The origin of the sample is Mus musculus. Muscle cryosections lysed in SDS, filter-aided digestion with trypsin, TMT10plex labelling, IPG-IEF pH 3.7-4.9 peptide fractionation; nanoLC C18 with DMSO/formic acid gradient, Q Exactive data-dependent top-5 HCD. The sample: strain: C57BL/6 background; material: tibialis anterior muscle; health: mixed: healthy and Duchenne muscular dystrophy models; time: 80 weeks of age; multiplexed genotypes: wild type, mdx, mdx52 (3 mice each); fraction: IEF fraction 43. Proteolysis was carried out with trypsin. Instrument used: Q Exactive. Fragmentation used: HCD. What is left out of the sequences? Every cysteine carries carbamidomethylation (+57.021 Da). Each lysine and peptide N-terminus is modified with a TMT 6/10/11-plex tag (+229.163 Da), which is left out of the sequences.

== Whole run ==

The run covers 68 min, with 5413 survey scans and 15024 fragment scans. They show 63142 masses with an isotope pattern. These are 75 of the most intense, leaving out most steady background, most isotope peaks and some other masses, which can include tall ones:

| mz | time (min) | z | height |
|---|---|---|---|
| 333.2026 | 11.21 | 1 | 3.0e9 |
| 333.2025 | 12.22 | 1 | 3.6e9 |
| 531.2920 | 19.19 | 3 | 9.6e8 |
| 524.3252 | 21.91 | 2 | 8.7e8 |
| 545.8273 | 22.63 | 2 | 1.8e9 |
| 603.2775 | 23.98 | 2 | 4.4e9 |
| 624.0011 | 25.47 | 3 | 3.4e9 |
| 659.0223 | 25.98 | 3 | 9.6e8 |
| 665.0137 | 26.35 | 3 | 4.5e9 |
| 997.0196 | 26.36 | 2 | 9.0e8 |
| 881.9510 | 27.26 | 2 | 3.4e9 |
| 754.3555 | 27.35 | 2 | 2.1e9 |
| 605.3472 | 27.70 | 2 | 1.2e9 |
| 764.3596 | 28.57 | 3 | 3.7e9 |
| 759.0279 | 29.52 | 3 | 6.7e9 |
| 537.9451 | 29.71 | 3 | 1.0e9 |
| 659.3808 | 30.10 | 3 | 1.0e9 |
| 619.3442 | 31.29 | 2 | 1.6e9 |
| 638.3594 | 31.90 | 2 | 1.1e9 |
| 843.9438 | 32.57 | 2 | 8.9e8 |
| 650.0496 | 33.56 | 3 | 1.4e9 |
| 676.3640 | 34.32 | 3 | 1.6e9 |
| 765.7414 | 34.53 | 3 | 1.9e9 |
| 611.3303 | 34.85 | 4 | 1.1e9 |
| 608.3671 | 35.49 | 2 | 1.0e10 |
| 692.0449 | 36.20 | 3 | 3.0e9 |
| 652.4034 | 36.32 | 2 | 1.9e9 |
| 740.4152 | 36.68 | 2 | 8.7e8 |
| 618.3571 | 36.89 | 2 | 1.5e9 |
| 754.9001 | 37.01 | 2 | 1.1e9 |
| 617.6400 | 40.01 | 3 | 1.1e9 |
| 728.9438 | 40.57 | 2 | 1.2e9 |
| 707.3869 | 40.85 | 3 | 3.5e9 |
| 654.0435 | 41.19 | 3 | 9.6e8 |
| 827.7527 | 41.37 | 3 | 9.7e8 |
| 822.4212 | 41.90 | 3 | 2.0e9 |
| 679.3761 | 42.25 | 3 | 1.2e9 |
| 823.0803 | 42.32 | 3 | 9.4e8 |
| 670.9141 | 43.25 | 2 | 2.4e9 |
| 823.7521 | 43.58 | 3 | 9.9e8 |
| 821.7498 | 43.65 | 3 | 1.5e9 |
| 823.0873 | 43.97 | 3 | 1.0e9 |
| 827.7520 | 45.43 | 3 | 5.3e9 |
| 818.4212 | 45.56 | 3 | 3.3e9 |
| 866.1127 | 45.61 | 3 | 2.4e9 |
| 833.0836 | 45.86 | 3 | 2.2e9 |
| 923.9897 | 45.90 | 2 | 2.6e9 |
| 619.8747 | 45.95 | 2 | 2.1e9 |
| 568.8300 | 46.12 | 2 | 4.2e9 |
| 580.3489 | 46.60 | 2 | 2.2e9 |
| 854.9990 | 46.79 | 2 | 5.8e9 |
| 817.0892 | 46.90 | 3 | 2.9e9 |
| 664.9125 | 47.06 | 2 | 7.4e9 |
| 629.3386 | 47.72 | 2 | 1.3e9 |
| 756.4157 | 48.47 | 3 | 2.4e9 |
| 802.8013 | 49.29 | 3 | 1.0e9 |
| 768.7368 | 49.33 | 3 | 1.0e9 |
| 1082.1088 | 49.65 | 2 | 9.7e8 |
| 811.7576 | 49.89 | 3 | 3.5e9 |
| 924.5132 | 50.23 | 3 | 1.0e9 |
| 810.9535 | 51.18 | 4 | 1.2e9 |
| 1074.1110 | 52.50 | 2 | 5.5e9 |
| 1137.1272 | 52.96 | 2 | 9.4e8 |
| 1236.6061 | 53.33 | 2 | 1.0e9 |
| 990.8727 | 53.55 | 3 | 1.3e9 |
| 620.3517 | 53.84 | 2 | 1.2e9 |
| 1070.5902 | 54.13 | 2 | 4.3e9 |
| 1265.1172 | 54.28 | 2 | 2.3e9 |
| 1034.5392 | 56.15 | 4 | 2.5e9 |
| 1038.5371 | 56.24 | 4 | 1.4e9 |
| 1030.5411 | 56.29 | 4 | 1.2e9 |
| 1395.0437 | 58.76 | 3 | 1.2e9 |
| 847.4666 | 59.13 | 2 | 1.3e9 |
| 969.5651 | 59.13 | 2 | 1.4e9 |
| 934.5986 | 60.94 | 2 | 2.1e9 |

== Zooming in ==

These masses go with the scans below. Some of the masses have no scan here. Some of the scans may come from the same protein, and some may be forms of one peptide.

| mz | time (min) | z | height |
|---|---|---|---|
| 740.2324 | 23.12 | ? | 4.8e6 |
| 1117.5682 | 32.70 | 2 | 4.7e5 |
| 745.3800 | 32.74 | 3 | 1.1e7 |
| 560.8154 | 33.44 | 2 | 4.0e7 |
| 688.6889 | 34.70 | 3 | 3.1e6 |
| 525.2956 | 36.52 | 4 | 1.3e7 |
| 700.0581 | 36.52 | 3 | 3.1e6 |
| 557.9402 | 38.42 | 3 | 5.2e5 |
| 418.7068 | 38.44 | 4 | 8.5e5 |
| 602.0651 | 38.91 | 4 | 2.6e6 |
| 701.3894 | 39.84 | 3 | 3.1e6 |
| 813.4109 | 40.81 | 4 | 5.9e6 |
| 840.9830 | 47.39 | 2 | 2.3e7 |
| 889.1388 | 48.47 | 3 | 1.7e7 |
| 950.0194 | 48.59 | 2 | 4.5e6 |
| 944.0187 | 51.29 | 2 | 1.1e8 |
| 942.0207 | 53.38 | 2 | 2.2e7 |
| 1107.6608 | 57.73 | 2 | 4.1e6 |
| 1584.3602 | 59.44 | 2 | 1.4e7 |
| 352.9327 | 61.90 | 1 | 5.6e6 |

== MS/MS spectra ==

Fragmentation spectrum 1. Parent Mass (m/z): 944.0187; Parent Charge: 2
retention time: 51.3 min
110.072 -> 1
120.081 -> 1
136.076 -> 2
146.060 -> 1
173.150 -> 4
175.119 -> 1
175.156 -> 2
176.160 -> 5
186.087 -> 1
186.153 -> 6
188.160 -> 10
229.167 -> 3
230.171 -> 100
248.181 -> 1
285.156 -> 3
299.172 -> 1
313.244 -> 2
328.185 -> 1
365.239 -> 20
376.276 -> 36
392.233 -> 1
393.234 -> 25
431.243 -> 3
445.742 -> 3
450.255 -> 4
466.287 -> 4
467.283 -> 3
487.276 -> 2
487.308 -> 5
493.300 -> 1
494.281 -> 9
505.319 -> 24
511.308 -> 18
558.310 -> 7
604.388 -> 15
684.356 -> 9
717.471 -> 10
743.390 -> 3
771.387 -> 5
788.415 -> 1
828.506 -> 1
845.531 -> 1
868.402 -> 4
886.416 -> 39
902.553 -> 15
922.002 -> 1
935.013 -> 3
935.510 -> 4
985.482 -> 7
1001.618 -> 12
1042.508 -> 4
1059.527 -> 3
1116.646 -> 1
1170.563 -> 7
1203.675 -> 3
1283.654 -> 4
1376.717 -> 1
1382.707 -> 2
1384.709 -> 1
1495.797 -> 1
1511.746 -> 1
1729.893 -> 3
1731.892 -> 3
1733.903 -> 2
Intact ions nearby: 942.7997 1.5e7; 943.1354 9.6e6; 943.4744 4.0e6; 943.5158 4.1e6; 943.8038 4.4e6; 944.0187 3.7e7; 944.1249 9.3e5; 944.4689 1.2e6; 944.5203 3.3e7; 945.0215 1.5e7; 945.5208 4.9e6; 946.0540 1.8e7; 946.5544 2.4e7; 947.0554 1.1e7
Interpretation: YTW(+3.99)SDVGQLVEK (90%)
Fragment ions:
mz,ion
136.08,immonium Y
186.09,int(GQ)
230.17,whole tag
285.16,int(VGQ)
299.17,int(GQL)
365.24,a1
376.28,y1
393.23,b1
466.29,a2
487.31,y2-H2O
494.28,b2
505.32,y2
604.39,y3
684.36,b3
717.47,y4
743.39,a4
771.39,b4
828.51,y5-NH3
845.53,y5
868.40,b5-H2O
886.42,b5
902.55,y6
935.01,precursor-H2O^2
935.51,precursor-NH3^2
985.48,b6
1001.62,y7
1042.51,b7
1116.65,y8
1170.56,b8
1203.68,y9
1283.65,b9
1376.72,y10-NH3
1382.71,b10
1511.75,b11

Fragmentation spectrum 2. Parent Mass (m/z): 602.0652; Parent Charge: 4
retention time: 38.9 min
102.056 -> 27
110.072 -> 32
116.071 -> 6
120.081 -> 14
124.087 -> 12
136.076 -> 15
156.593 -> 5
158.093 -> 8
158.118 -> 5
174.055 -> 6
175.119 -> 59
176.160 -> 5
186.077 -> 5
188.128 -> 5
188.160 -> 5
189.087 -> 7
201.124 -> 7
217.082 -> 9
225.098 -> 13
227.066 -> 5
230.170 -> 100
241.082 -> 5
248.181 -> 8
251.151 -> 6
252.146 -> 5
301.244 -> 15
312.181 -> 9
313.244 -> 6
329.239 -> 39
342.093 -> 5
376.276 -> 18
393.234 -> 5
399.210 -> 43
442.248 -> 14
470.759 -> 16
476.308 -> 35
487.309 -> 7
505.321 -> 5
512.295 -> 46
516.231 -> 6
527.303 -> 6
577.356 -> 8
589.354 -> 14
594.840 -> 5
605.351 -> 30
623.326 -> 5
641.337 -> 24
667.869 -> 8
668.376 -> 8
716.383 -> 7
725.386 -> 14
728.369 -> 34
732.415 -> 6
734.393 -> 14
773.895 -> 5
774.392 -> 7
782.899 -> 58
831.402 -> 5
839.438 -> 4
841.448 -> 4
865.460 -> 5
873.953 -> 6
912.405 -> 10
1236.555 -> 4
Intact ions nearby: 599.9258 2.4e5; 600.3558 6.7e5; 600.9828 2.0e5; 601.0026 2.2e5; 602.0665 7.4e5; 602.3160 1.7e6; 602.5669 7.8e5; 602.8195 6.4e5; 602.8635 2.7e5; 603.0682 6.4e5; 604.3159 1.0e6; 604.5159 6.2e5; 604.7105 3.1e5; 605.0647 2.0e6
Interpretation: VFEENKEDDLSELSHR (99%)
Fragment ions:
mz,ion
102.06,immonium E
110.07,immonium H
120.08,immonium F
156.59,y2^2
158.09,y1-NH3
175.12,y1
189.09,int(SE-CO)
201.12,int(LS)
217.08,int(SE)
225.10,int(SH)
230.17,whole tag
301.24,a1
312.18,y2
329.24,b1
399.21,y3
476.31,b2
487.31,int(KE)
512.30,y4
577.36,a3
594.84,b6-NH3^2
605.35,b3
623.33,y5-H2O
641.34,y5
667.87,b7^2
668.38,b7^2 13C
716.38,b4-H2O
725.39,b8^2
728.37,y6
734.39,b4
773.90,b9-H2O^2
774.39,b9-NH3^2
782.90,b9^2
831.40,b5-NH3
839.44,b10^2
841.45,y7
873.95,b11-H2O^2

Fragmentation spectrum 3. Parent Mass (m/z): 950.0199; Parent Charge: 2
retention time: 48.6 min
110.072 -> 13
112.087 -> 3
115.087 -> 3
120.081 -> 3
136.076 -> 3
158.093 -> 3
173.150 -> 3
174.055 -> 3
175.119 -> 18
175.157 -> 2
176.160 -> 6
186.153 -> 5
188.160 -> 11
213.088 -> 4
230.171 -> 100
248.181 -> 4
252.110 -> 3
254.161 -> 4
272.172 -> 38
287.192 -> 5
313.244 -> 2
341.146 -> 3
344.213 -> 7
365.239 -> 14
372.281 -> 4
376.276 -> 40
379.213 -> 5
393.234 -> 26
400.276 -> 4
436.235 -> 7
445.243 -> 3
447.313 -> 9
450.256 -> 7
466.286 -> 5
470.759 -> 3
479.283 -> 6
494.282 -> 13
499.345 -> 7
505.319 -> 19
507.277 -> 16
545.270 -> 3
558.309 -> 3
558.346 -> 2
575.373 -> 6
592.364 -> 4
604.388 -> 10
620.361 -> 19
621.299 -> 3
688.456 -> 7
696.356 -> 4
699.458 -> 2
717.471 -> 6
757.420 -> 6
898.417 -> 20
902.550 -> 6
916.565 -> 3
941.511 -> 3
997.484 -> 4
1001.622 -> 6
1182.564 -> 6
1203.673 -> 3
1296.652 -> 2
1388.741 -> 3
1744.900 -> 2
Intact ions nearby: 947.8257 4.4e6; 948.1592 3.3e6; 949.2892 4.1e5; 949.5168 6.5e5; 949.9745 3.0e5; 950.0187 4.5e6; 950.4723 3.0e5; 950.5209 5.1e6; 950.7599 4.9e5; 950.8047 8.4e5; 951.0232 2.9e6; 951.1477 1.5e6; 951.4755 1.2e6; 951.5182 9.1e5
Relative to scan 1, the neutral mass is about 12.00 Da heavier. Shared peaks include that scan's b2, y1, y2, y3, y4, y6, y7 and y9. Moved by the same mass: that scan's b3 to 696.36, b5 to 898.42, b6 to 997.48, b8 to 1182.56.
Interpretation: YTW(+15.99)SDVGQLVEK (90%)
Fragment ions:
mz,ion
136.08,immonium Y
230.17,whole tag
365.24,a1
376.28,y1
393.23,b1
466.29,a2
494.28,b2
505.32,y2
604.39,y3
696.36,b3
699.46,y4-H2O
717.47,y4
898.42,b5
902.55,y6
941.51,precursor-NH3^2
997.48,b6
1001.62,y7
1182.56,b8
1203.67,y9

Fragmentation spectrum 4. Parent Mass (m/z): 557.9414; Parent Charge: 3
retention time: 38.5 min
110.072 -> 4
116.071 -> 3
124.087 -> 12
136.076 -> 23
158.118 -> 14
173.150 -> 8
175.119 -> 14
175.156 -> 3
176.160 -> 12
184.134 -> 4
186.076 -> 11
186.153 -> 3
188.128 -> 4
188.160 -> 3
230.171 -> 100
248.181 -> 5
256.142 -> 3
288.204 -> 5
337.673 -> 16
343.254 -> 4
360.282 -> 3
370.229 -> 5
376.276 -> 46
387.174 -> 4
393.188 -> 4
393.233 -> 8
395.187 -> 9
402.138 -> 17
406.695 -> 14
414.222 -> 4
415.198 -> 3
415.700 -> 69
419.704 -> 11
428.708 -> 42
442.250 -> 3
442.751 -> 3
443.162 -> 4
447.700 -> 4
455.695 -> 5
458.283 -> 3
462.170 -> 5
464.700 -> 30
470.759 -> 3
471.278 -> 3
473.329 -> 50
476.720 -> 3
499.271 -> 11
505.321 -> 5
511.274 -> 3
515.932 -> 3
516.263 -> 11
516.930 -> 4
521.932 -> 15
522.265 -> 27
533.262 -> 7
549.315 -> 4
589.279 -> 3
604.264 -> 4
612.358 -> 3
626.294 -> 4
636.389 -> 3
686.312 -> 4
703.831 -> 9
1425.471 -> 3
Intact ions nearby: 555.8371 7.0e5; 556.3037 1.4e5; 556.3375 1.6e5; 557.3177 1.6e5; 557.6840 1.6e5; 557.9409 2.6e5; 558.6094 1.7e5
Interpretation: M(+15.99)TELYDYPK + a calcium ion in place of two protons (+37.947 Da) (site open) (90%)
Fragment ions:
mz,ion
136.08,immonium Y
230.17,whole tag
376.28,y1
395.19,y4^2
473.33,y2
476.72,y5^2
533.26,y6^2
636.39,y3

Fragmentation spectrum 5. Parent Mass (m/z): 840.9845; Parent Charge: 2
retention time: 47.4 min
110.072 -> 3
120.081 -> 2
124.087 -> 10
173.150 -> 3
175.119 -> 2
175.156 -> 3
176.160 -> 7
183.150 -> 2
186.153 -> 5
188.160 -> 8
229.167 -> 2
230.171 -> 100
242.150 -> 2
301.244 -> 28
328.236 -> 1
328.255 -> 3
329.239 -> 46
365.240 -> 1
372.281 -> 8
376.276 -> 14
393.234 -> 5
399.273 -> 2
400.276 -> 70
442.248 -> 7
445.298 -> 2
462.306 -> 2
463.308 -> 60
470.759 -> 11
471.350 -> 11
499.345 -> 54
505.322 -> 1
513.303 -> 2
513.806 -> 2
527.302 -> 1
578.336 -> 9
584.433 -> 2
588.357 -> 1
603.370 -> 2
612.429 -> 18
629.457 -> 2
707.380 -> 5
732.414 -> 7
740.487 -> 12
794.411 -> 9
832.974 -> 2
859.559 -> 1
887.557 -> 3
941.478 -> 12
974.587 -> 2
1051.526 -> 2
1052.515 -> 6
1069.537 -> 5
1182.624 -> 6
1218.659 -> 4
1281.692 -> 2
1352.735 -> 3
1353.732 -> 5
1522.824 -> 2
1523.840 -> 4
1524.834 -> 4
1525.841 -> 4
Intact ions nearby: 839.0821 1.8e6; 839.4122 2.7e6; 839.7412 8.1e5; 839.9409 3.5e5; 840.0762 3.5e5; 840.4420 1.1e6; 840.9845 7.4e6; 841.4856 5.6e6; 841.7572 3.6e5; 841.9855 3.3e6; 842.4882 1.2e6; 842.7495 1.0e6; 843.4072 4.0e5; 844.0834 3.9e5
Interpretation: VAVIQFSEDSK (99%)
Fragment ions:
mz,ion
120.08,immonium F
230.17,whole tag
242.15,int(IQ)
301.24,a1
329.24,b1
372.28,a2
376.28,y1
400.28,b2
445.30,y2-H2O
463.31,y2
471.35,a3
499.35,b3
578.34,y3
584.43,a4
612.43,b4
707.38,y4
740.49,b5
794.41,y5
859.56,a6
887.56,b6
941.48,y6
974.59,b7
1051.53,y7-H2O
1052.52,y7-NH3
1069.54,y7
1182.62,y8
1218.66,b9
1281.69,y9
1352.74,y10

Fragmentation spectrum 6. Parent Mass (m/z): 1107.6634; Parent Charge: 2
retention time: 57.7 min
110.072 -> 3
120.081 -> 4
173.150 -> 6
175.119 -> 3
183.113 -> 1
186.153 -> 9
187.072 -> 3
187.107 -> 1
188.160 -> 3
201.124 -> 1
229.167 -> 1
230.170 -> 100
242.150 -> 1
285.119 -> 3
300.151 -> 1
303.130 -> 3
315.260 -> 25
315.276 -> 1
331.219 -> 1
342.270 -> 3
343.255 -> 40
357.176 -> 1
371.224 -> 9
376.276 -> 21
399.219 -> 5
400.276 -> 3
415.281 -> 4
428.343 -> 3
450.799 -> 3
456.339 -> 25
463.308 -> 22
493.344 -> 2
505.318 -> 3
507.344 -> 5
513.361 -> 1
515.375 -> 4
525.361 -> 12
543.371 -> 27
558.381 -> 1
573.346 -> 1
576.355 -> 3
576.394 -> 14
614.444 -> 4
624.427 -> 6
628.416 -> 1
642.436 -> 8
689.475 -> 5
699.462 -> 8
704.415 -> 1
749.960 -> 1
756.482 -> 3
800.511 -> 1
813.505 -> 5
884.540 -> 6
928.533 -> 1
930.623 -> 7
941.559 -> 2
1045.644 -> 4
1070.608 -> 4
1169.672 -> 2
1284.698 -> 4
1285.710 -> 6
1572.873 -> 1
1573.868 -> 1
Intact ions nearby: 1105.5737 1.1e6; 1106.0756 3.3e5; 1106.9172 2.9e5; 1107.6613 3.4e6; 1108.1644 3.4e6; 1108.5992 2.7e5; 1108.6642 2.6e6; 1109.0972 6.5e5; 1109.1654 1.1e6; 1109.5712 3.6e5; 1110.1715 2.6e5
Interpretation: ILSVGGGAGEVDLQILSK (99%)
Fragment ions:
mz,ion
183.11,int(LS-H2O)
187.07,int(GE)
187.11,int(SV)
201.12,int(LS)
230.17,whole tag
242.15,int(LQ)
315.26,a1
343.26,b1
357.18,int(DLQ)
376.28,y1
428.34,a2
456.34,b2
463.31,y2
515.38,a3
525.36,b3-H2O
543.37,b3
558.38,y3-H2O
576.39,y3
614.44,a4
624.43,b4-H2O
642.44,b4
689.48,y4
699.46,b5
756.48,b6
800.51,y5-NH3
813.51,b7
884.54,b8
930.62,y6
941.56,b9
1045.64,y7
1070.61,b10
1169.67,b11
1284.70,b12
1285.71,b12 13C
1572.87,y14
1573.87,y14 13C

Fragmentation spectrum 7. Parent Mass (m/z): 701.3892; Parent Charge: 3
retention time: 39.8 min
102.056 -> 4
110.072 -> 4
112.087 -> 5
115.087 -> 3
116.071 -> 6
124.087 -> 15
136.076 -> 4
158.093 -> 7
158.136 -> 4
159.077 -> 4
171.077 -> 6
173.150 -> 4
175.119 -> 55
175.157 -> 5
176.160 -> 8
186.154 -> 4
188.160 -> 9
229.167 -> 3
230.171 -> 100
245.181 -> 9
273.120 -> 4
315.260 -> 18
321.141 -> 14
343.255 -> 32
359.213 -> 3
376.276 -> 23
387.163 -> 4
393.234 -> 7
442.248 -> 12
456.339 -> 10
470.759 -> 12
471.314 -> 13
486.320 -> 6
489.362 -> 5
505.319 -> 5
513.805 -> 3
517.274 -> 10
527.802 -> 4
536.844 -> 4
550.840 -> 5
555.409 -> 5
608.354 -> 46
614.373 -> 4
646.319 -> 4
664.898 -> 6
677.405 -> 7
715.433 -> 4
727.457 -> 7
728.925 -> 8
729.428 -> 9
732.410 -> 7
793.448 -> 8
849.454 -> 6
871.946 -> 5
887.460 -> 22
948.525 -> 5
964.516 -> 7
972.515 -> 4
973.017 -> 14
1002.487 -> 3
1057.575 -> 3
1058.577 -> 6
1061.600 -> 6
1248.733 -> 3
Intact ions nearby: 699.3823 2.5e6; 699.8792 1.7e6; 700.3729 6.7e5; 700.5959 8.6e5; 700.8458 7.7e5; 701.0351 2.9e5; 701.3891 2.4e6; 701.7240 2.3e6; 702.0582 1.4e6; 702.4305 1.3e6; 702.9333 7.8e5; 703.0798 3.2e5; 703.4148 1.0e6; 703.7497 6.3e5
Interpretation: LQE(+14.02)KEDLQELNDR (90%)
Fragment ions:
mz,ion
102.06,immonium E
112.09,immonium R-NH3
158.09,y1-NH3
175.12,y1
230.17,whole tag
273.12,y2-NH3
315.26,a1
343.26,b1
387.16,y3-NH3
471.31,b2
486.32,b4^2
517.27,y4
550.84,b5^2
608.35,b6^2
614.37,b3
646.32,y5
664.90,b7^2
728.93,b8^2
729.43,b8^2 13C
793.45,b9^2
871.95,y12-NH3^2
887.46,y7
964.52,b12^2
1002.49,y8

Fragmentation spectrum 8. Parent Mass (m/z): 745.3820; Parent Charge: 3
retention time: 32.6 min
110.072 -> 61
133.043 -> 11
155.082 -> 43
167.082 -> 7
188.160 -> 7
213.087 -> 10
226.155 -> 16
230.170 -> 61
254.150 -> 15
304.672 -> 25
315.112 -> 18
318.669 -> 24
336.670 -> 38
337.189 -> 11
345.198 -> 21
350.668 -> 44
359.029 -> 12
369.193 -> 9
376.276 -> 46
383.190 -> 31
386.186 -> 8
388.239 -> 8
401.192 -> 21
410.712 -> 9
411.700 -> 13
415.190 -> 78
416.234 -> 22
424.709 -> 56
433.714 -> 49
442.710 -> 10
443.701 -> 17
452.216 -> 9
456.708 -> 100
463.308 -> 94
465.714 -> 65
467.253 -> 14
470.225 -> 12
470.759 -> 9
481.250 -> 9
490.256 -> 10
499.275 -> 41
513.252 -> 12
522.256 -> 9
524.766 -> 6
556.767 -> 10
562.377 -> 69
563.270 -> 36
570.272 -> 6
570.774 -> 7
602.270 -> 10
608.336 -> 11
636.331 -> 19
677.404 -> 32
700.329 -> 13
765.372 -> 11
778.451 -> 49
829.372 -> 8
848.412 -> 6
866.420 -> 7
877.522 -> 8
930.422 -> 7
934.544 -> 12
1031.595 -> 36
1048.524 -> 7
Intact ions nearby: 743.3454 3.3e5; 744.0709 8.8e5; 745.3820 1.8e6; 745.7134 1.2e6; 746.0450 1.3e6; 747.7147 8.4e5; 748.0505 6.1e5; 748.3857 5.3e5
Interpretation: DAM(+15.99)HETLCPGVTDVSK (99%)
Fragment ions:
mz,ion
110.07,immonium H
133.04,immonium C(cam)
155.08,int(PG)
230.17,whole tag
254.15,int(PGV)
315.11,int(CPG)
345.20,b1
350.67,b4^2
376.28,y1
388.24,a2
415.19,b5^2
416.23,b2
456.71,b6-H2O^2
463.31,y2
465.71,b6^2
470.23,int(PGVTD)
499.28,b3-CH4SO
513.25,b7-H2O^2
522.26,b7^2
562.38,y3
563.27,b3
602.27,b8^2
636.33,b4-CH4SO
677.40,y4
700.33,b4
765.37,b5-CH4SO
778.45,y5
829.37,b5
866.42,b6-CH4SO
877.52,y6
930.42,b6
934.54,y7
1031.60,y8

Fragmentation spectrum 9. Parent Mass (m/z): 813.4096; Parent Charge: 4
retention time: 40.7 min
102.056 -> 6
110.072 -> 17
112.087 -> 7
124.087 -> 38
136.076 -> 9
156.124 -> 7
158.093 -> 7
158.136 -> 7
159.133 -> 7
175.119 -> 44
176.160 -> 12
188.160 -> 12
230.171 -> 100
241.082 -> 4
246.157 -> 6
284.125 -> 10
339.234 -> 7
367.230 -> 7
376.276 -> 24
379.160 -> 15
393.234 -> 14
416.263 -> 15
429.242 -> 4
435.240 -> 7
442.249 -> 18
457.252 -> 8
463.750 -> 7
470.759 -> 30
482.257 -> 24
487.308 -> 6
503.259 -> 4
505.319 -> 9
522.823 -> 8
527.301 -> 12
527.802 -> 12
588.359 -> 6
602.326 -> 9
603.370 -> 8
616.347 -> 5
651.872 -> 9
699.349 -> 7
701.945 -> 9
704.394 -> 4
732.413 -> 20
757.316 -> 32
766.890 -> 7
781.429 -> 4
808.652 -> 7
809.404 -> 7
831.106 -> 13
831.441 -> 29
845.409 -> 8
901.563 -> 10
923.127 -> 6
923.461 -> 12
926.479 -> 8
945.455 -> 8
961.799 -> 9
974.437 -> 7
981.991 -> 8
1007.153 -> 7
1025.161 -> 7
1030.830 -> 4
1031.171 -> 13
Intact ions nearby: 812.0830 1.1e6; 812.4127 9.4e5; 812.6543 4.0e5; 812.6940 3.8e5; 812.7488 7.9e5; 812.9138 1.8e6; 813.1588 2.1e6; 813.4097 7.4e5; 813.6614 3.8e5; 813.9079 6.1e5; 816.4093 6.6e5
Interpretation: HDCDLLREQYEEEMEAKAELQR (90%)
Fragment ions:
mz,ion
102.06,immonium E
110.07,immonium H
112.09,immonium R-NH3
136.08,immonium Y
158.09,y1-NH3
175.12,y1
230.17,whole tag
339.23,a1
367.23,b1
379.16,b4^2
416.26,y3
482.26,b2
487.31,y6^2
522.82,y7^2
527.30,y4-H2O
616.35,y5
757.32,b4

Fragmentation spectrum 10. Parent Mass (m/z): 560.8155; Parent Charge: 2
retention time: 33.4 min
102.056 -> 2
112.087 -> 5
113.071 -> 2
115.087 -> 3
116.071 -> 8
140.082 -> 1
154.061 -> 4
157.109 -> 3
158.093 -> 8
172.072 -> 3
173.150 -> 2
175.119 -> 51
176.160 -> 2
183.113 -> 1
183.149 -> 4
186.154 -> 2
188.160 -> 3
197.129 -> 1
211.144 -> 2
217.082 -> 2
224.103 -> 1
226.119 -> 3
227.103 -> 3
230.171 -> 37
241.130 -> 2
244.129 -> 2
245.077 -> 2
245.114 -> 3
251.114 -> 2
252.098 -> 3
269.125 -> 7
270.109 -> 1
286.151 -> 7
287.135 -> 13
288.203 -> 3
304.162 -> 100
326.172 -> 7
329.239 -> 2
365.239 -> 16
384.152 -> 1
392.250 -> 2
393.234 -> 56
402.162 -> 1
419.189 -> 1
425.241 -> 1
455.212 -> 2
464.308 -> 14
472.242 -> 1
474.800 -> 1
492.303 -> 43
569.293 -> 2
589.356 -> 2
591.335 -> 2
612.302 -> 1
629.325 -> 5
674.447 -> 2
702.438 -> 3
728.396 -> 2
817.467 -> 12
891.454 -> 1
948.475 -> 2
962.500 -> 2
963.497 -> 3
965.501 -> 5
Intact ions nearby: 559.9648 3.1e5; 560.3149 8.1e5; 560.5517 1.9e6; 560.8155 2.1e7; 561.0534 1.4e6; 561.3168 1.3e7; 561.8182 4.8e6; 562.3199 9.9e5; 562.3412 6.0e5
Interpretation: YVPLDER (99%)
Fragment ions:
mz,ion
102.06,immonium E
112.09,immonium R-NH3
157.11,y1-H2O
158.09,y1-NH3
175.12,y1
183.15,int(PL-CO)
197.13,int(VP)
211.14,int(PL)
217.08,int(DE-CO)
230.17,whole tag
245.08,int(DE)
286.15,y2-H2O
287.14,y2-NH3
304.16,y2
326.17,int(PLD)
365.24,a1
393.23,b1
402.16,y3-NH3
419.19,y3
425.24,int(VPLD)
455.21,int(PLDE)
464.31,a2
492.30,b2
589.36,b3
612.30,y5-NH3
629.33,y5
674.45,a4
702.44,b4
728.40,y6
817.47,b5

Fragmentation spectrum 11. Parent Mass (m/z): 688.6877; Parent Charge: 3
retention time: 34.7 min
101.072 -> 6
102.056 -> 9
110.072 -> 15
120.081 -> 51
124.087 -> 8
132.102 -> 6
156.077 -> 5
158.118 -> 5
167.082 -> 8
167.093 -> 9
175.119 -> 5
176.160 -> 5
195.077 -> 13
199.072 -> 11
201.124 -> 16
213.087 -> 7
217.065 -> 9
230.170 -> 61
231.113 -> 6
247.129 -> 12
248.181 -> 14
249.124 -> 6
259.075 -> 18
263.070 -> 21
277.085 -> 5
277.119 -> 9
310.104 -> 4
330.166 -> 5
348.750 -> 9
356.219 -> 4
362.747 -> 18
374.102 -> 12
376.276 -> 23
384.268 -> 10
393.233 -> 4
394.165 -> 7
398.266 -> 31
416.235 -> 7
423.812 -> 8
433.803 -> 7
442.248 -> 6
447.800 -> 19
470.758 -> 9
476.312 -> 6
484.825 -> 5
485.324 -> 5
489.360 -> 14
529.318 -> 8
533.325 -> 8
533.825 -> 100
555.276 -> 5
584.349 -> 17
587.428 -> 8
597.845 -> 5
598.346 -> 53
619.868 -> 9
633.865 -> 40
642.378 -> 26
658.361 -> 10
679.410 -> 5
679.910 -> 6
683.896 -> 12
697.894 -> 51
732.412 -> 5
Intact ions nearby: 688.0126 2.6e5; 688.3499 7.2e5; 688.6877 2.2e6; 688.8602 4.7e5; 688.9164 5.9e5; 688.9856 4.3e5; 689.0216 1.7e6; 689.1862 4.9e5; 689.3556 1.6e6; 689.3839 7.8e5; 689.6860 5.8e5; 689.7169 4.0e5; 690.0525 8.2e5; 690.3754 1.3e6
Interpretation: KHAVGDEAQFEM(+15.99)DI (99%)
Fragment ions:
mz,ion
101.07,immonium Q
102.06,immonium E
110.07,immonium H
120.08,immonium F
132.10,y1
230.17,whole tag
247.13,y2
249.12,int(FE-CO)
259.08,int(EM(+15.99)-H2O)
263.07,int(M(+15.99)D)
277.09,int(EM(+15.99))
277.12,int(FE)
330.17,y3-CH4SO
362.75,b2^2
394.17,y3
398.27,b3^2
447.80,b4^2
476.31,b5^2
533.83,b6^2
587.43,b1
598.35,b7^2
633.87,b8^2
697.89,b9^2

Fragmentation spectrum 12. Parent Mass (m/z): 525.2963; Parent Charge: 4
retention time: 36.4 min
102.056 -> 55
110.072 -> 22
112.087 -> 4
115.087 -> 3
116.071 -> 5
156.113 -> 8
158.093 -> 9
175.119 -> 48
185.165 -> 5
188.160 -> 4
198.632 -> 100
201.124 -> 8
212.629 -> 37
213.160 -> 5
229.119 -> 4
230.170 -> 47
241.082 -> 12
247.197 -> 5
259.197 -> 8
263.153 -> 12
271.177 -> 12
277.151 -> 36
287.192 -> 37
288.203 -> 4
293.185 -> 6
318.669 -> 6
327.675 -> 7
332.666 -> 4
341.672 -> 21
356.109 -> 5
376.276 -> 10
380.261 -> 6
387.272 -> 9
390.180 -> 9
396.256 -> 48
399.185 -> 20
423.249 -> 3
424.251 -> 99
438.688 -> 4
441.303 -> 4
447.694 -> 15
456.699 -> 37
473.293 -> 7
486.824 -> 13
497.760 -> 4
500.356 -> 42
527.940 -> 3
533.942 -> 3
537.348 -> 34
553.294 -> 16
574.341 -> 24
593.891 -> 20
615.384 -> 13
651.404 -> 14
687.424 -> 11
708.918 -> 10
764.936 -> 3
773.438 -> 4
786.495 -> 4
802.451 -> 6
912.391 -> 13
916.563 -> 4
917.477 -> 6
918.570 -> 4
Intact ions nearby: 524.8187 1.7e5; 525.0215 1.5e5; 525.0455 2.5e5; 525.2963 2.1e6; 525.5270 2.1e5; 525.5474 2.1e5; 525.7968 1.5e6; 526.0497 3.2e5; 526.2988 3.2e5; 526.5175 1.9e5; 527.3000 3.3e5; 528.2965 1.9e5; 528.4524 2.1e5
Interpretation: GHEEDDITKDIVLR (99%)
Fragment ions:
mz,ion
102.06,immonium E
110.07,immonium H
112.09,immonium R-NH3
158.09,y1-NH3
175.12,y1
185.17,int(IV-CO)
201.12,int(DI-CO)
212.63,b2^2
213.16,int(IV)
229.12,int(DI)
230.17,whole tag
259.20,a1
271.18,y2-NH3
277.15,b3^2
287.19,b1
288.20,y2
332.67,b4-H2O^2
341.67,b4^2
387.27,y3
390.18,b5-H2O^2
399.19,b5^2
424.25,b2
447.69,b6-H2O^2
456.70,b6^2
473.29,int(KD)
486.82,y6^2
500.36,y4
537.35,y7^2
553.29,b3
574.34,int(TKD)
593.89,y8^2
615.38,y5
651.40,y9^2
687.42,int(DITK)
708.92,y10^2
773.44,y11^2
912.39,b6

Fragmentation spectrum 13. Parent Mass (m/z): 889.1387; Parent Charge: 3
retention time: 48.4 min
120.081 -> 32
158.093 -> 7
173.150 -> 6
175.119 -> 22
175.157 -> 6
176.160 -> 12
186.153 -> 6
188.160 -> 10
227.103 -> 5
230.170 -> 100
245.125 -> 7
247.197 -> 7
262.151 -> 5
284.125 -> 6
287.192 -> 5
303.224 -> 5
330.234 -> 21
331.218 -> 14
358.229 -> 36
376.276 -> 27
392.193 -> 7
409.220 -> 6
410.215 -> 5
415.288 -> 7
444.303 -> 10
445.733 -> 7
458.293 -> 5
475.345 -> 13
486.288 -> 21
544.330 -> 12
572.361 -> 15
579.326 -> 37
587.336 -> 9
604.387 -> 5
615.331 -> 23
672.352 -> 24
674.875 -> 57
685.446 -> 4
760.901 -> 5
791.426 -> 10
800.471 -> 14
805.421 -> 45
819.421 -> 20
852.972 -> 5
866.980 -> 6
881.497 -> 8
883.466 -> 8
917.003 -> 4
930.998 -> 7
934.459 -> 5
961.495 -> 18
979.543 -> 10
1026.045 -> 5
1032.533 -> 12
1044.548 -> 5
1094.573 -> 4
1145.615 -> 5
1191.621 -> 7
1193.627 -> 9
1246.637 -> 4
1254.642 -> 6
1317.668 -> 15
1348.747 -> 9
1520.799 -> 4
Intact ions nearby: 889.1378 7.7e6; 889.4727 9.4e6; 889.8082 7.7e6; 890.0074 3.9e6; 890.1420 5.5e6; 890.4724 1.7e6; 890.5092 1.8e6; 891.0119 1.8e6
Interpretation: QQEGFAAALGDGKEPEGIFSR (99%)
Fragment ions:
mz,ion
120.08,immonium F
158.09,y1-NH3
175.12,y1
227.10,int(EP)
230.17,whole tag
245.13,y2-NH3
262.15,y2
284.13,int(PEG)
330.23,a1
358.23,b1
392.19,y3-NH3
409.22,y3
415.29,int(GK)
458.29,a2
486.29,b2
544.33,int(GKE)
579.33,y5
587.34,a3
615.33,b3
672.35,b4
674.88,y10^2
760.90,y12^2
791.43,a5
805.42,y7
819.42,b5
883.47,precursor-NH3^3
931.00,b14^2
934.46,y8
961.50,b7
1026.05,y18^2
1032.53,b8
1145.62,b9
1193.63,b19-H2O^2
1317.67,b11
1348.75,y10
1520.80,y12
Probable co-eluting peptide: TLQLDNNFEVK [z=2] - y1 376.28, b2 444.30, y2 475.35, b3 572.36, y3 604.39, b4 685.45, b5 800.47, y6 979.54, y7 1094.57

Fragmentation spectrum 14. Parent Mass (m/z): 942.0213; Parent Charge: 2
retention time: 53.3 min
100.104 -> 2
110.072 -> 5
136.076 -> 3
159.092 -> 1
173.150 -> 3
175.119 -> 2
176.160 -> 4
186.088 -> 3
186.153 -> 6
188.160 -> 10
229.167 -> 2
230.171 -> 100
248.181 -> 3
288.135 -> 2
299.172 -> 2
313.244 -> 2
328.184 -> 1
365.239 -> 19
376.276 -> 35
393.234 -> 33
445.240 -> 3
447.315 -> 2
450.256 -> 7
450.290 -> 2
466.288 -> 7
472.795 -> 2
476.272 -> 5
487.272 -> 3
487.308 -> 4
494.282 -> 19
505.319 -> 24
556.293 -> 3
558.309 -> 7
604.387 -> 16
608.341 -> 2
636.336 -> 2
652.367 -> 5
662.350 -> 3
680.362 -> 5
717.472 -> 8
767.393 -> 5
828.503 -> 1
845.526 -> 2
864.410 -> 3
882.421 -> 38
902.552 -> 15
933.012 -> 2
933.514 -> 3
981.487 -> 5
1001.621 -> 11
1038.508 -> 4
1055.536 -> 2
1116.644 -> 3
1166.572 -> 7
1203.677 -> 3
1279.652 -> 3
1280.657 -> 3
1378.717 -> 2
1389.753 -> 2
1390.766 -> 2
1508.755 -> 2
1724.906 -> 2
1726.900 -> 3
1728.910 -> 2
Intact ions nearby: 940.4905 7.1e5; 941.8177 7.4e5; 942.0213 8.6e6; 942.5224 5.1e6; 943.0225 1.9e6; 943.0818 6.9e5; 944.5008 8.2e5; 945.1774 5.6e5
Compared with scan 1, this peptide measures about 3.99 Da lighter. Recurring here: that scan's y2, y3, y4, y5, y6, y7, y8 and y9. Moved by the same mass: that scan's b3 to 680.36, b4 to 767.39, b5 to 882.42, b6 to 981.49, b7 to 1038.51.
Interpretation: YTWSDVGQLVEK (99%)
Fragment ions:
mz,ion
136.08,immonium Y
159.09,immonium W
186.09,int(GQ)
230.17,whole tag
288.14,int(TW)
299.17,int(GQL)
365.24,a1
376.28,y1
393.23,b1
466.29,a2
476.27,b2-H2O
487.31,y2-H2O
494.28,b2
505.32,y2
604.39,y3
652.37,a3
662.35,b3-H2O
680.36,b3
717.47,y4
767.39,b4
828.50,y5-NH3
845.53,y5
864.41,b5-H2O
882.42,b5
902.55,y6
933.01,precursor-H2O^2
933.51,precursor-NH3^2
981.49,b6
1001.62,y7
1038.51,b7
1116.64,y8
1166.57,b8
1203.68,y9
1279.65,b9
1280.66,b9 13C
1378.72,b10
1389.75,y10
1390.77,y10 13C

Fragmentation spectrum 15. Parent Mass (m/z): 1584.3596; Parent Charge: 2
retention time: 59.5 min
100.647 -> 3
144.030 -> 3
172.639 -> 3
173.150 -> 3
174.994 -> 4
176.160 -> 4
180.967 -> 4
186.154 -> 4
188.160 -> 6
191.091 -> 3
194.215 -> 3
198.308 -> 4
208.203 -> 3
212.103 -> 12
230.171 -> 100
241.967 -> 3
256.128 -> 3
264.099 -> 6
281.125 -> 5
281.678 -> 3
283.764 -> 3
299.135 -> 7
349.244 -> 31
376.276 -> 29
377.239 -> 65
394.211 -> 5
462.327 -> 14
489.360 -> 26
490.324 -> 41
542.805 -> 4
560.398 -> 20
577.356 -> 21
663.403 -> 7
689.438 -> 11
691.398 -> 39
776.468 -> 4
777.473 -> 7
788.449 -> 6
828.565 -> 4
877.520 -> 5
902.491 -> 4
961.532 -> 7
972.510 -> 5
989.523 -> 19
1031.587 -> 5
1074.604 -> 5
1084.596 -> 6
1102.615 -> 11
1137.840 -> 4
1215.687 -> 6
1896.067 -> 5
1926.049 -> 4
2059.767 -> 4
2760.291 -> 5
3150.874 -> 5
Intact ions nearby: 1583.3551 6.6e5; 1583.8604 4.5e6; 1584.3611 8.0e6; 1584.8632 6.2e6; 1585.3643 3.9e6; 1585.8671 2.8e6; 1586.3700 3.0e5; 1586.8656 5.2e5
Interpretation: FISNPNSIILAVTAANTDM(+15.99)ATSEALK at M+1 (95%)
Fragment ions:
mz,ion
212.10,int(NP)
230.17,whole tag
281.13,int(SNP-H2O)
299.14,int(SNP)
349.24,a1
376.28,y1
377.24,b1
462.33,a2
489.36,y2
490.32,b2
560.40,y3
577.36,b3
663.40,a4
689.44,y4
691.40,b4
776.47,y5
777.47,y5 13C
788.45,b5
877.52,y6
902.49,b6
961.53,a7
989.52,b7
1031.59,y8-CH4SO
1084.60,b8-H2O
1102.62,b8
1215.69,b9

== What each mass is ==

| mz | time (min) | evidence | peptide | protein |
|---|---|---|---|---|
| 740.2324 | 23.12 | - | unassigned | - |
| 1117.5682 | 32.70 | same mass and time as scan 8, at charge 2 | DAM(+15.99)HETLCPGVTDVSK | Col6a3 |
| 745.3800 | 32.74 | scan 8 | DAM(+15.99)HETLCPGVTDVSK | Col6a3 |
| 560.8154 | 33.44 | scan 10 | YVPLDER | Slc27a1 |
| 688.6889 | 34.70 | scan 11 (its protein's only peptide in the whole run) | KHAVGDEAQFEM(+15.99)DI | Eif4ebp2 (rests on one peptide) |
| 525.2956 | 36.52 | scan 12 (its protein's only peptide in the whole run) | GHEEDDITKDIVLR | Wfs1 (rests on one peptide) |
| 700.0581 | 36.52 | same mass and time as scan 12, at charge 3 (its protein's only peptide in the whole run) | GHEEDDITKDIVLR | Wfs1 (rests on one peptide) |
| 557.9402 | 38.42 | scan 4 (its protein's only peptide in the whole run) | M(+15.99)TELYDYPK plus a calcium ion in place of two protons (+37.947 Da), site not determined | Prep (rests on one peptide) |
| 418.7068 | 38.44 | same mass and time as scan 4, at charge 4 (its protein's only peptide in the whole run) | M(+15.99)TELYDYPK with a calcium ion in place of two protons (+37.947 Da) (unlocalised) | Prep (rests on one peptide) |
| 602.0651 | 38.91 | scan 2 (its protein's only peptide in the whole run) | VFEENKEDDLSELSHR | Diaph2 (rests on one peptide) |
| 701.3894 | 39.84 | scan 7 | LQE(+14.02)KEDLQELNDR | Lmna |
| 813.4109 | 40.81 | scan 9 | HDCDLLREQYEEEMEAKAELQR | Myh6 |
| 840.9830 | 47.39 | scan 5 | VAVIQFSEDSK | Col6a3 |
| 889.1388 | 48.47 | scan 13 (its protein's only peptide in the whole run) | QQEGFAAALGDGKEPEGIFSR | Mrpl20 (rests on one peptide) |
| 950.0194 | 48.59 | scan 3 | YTW(+15.99)SDVGQLVEK | Agl |
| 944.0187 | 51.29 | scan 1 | YTW(+3.99)SDVGQLVEK | Agl |
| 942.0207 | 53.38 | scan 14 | YTWSDVGQLVEK | Agl |
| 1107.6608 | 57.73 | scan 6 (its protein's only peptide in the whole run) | ILSVGGGAGEVDLQILSK | Hnmt (rests on one peptide) |
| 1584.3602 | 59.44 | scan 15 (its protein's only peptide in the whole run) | FISNPNSIILAVTAANTDM(+15.99)ATSEALK at M+1 | Dnm1l (rests on one peptide) |
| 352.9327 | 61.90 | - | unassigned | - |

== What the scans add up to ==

- Scans 5 and 8: 2 peptides of Collagen alpha-3(VI) chain (Col6a3, E9PWQ3). These scans cover residues 1268-1278 and 1815-1830 of its 3284 residues.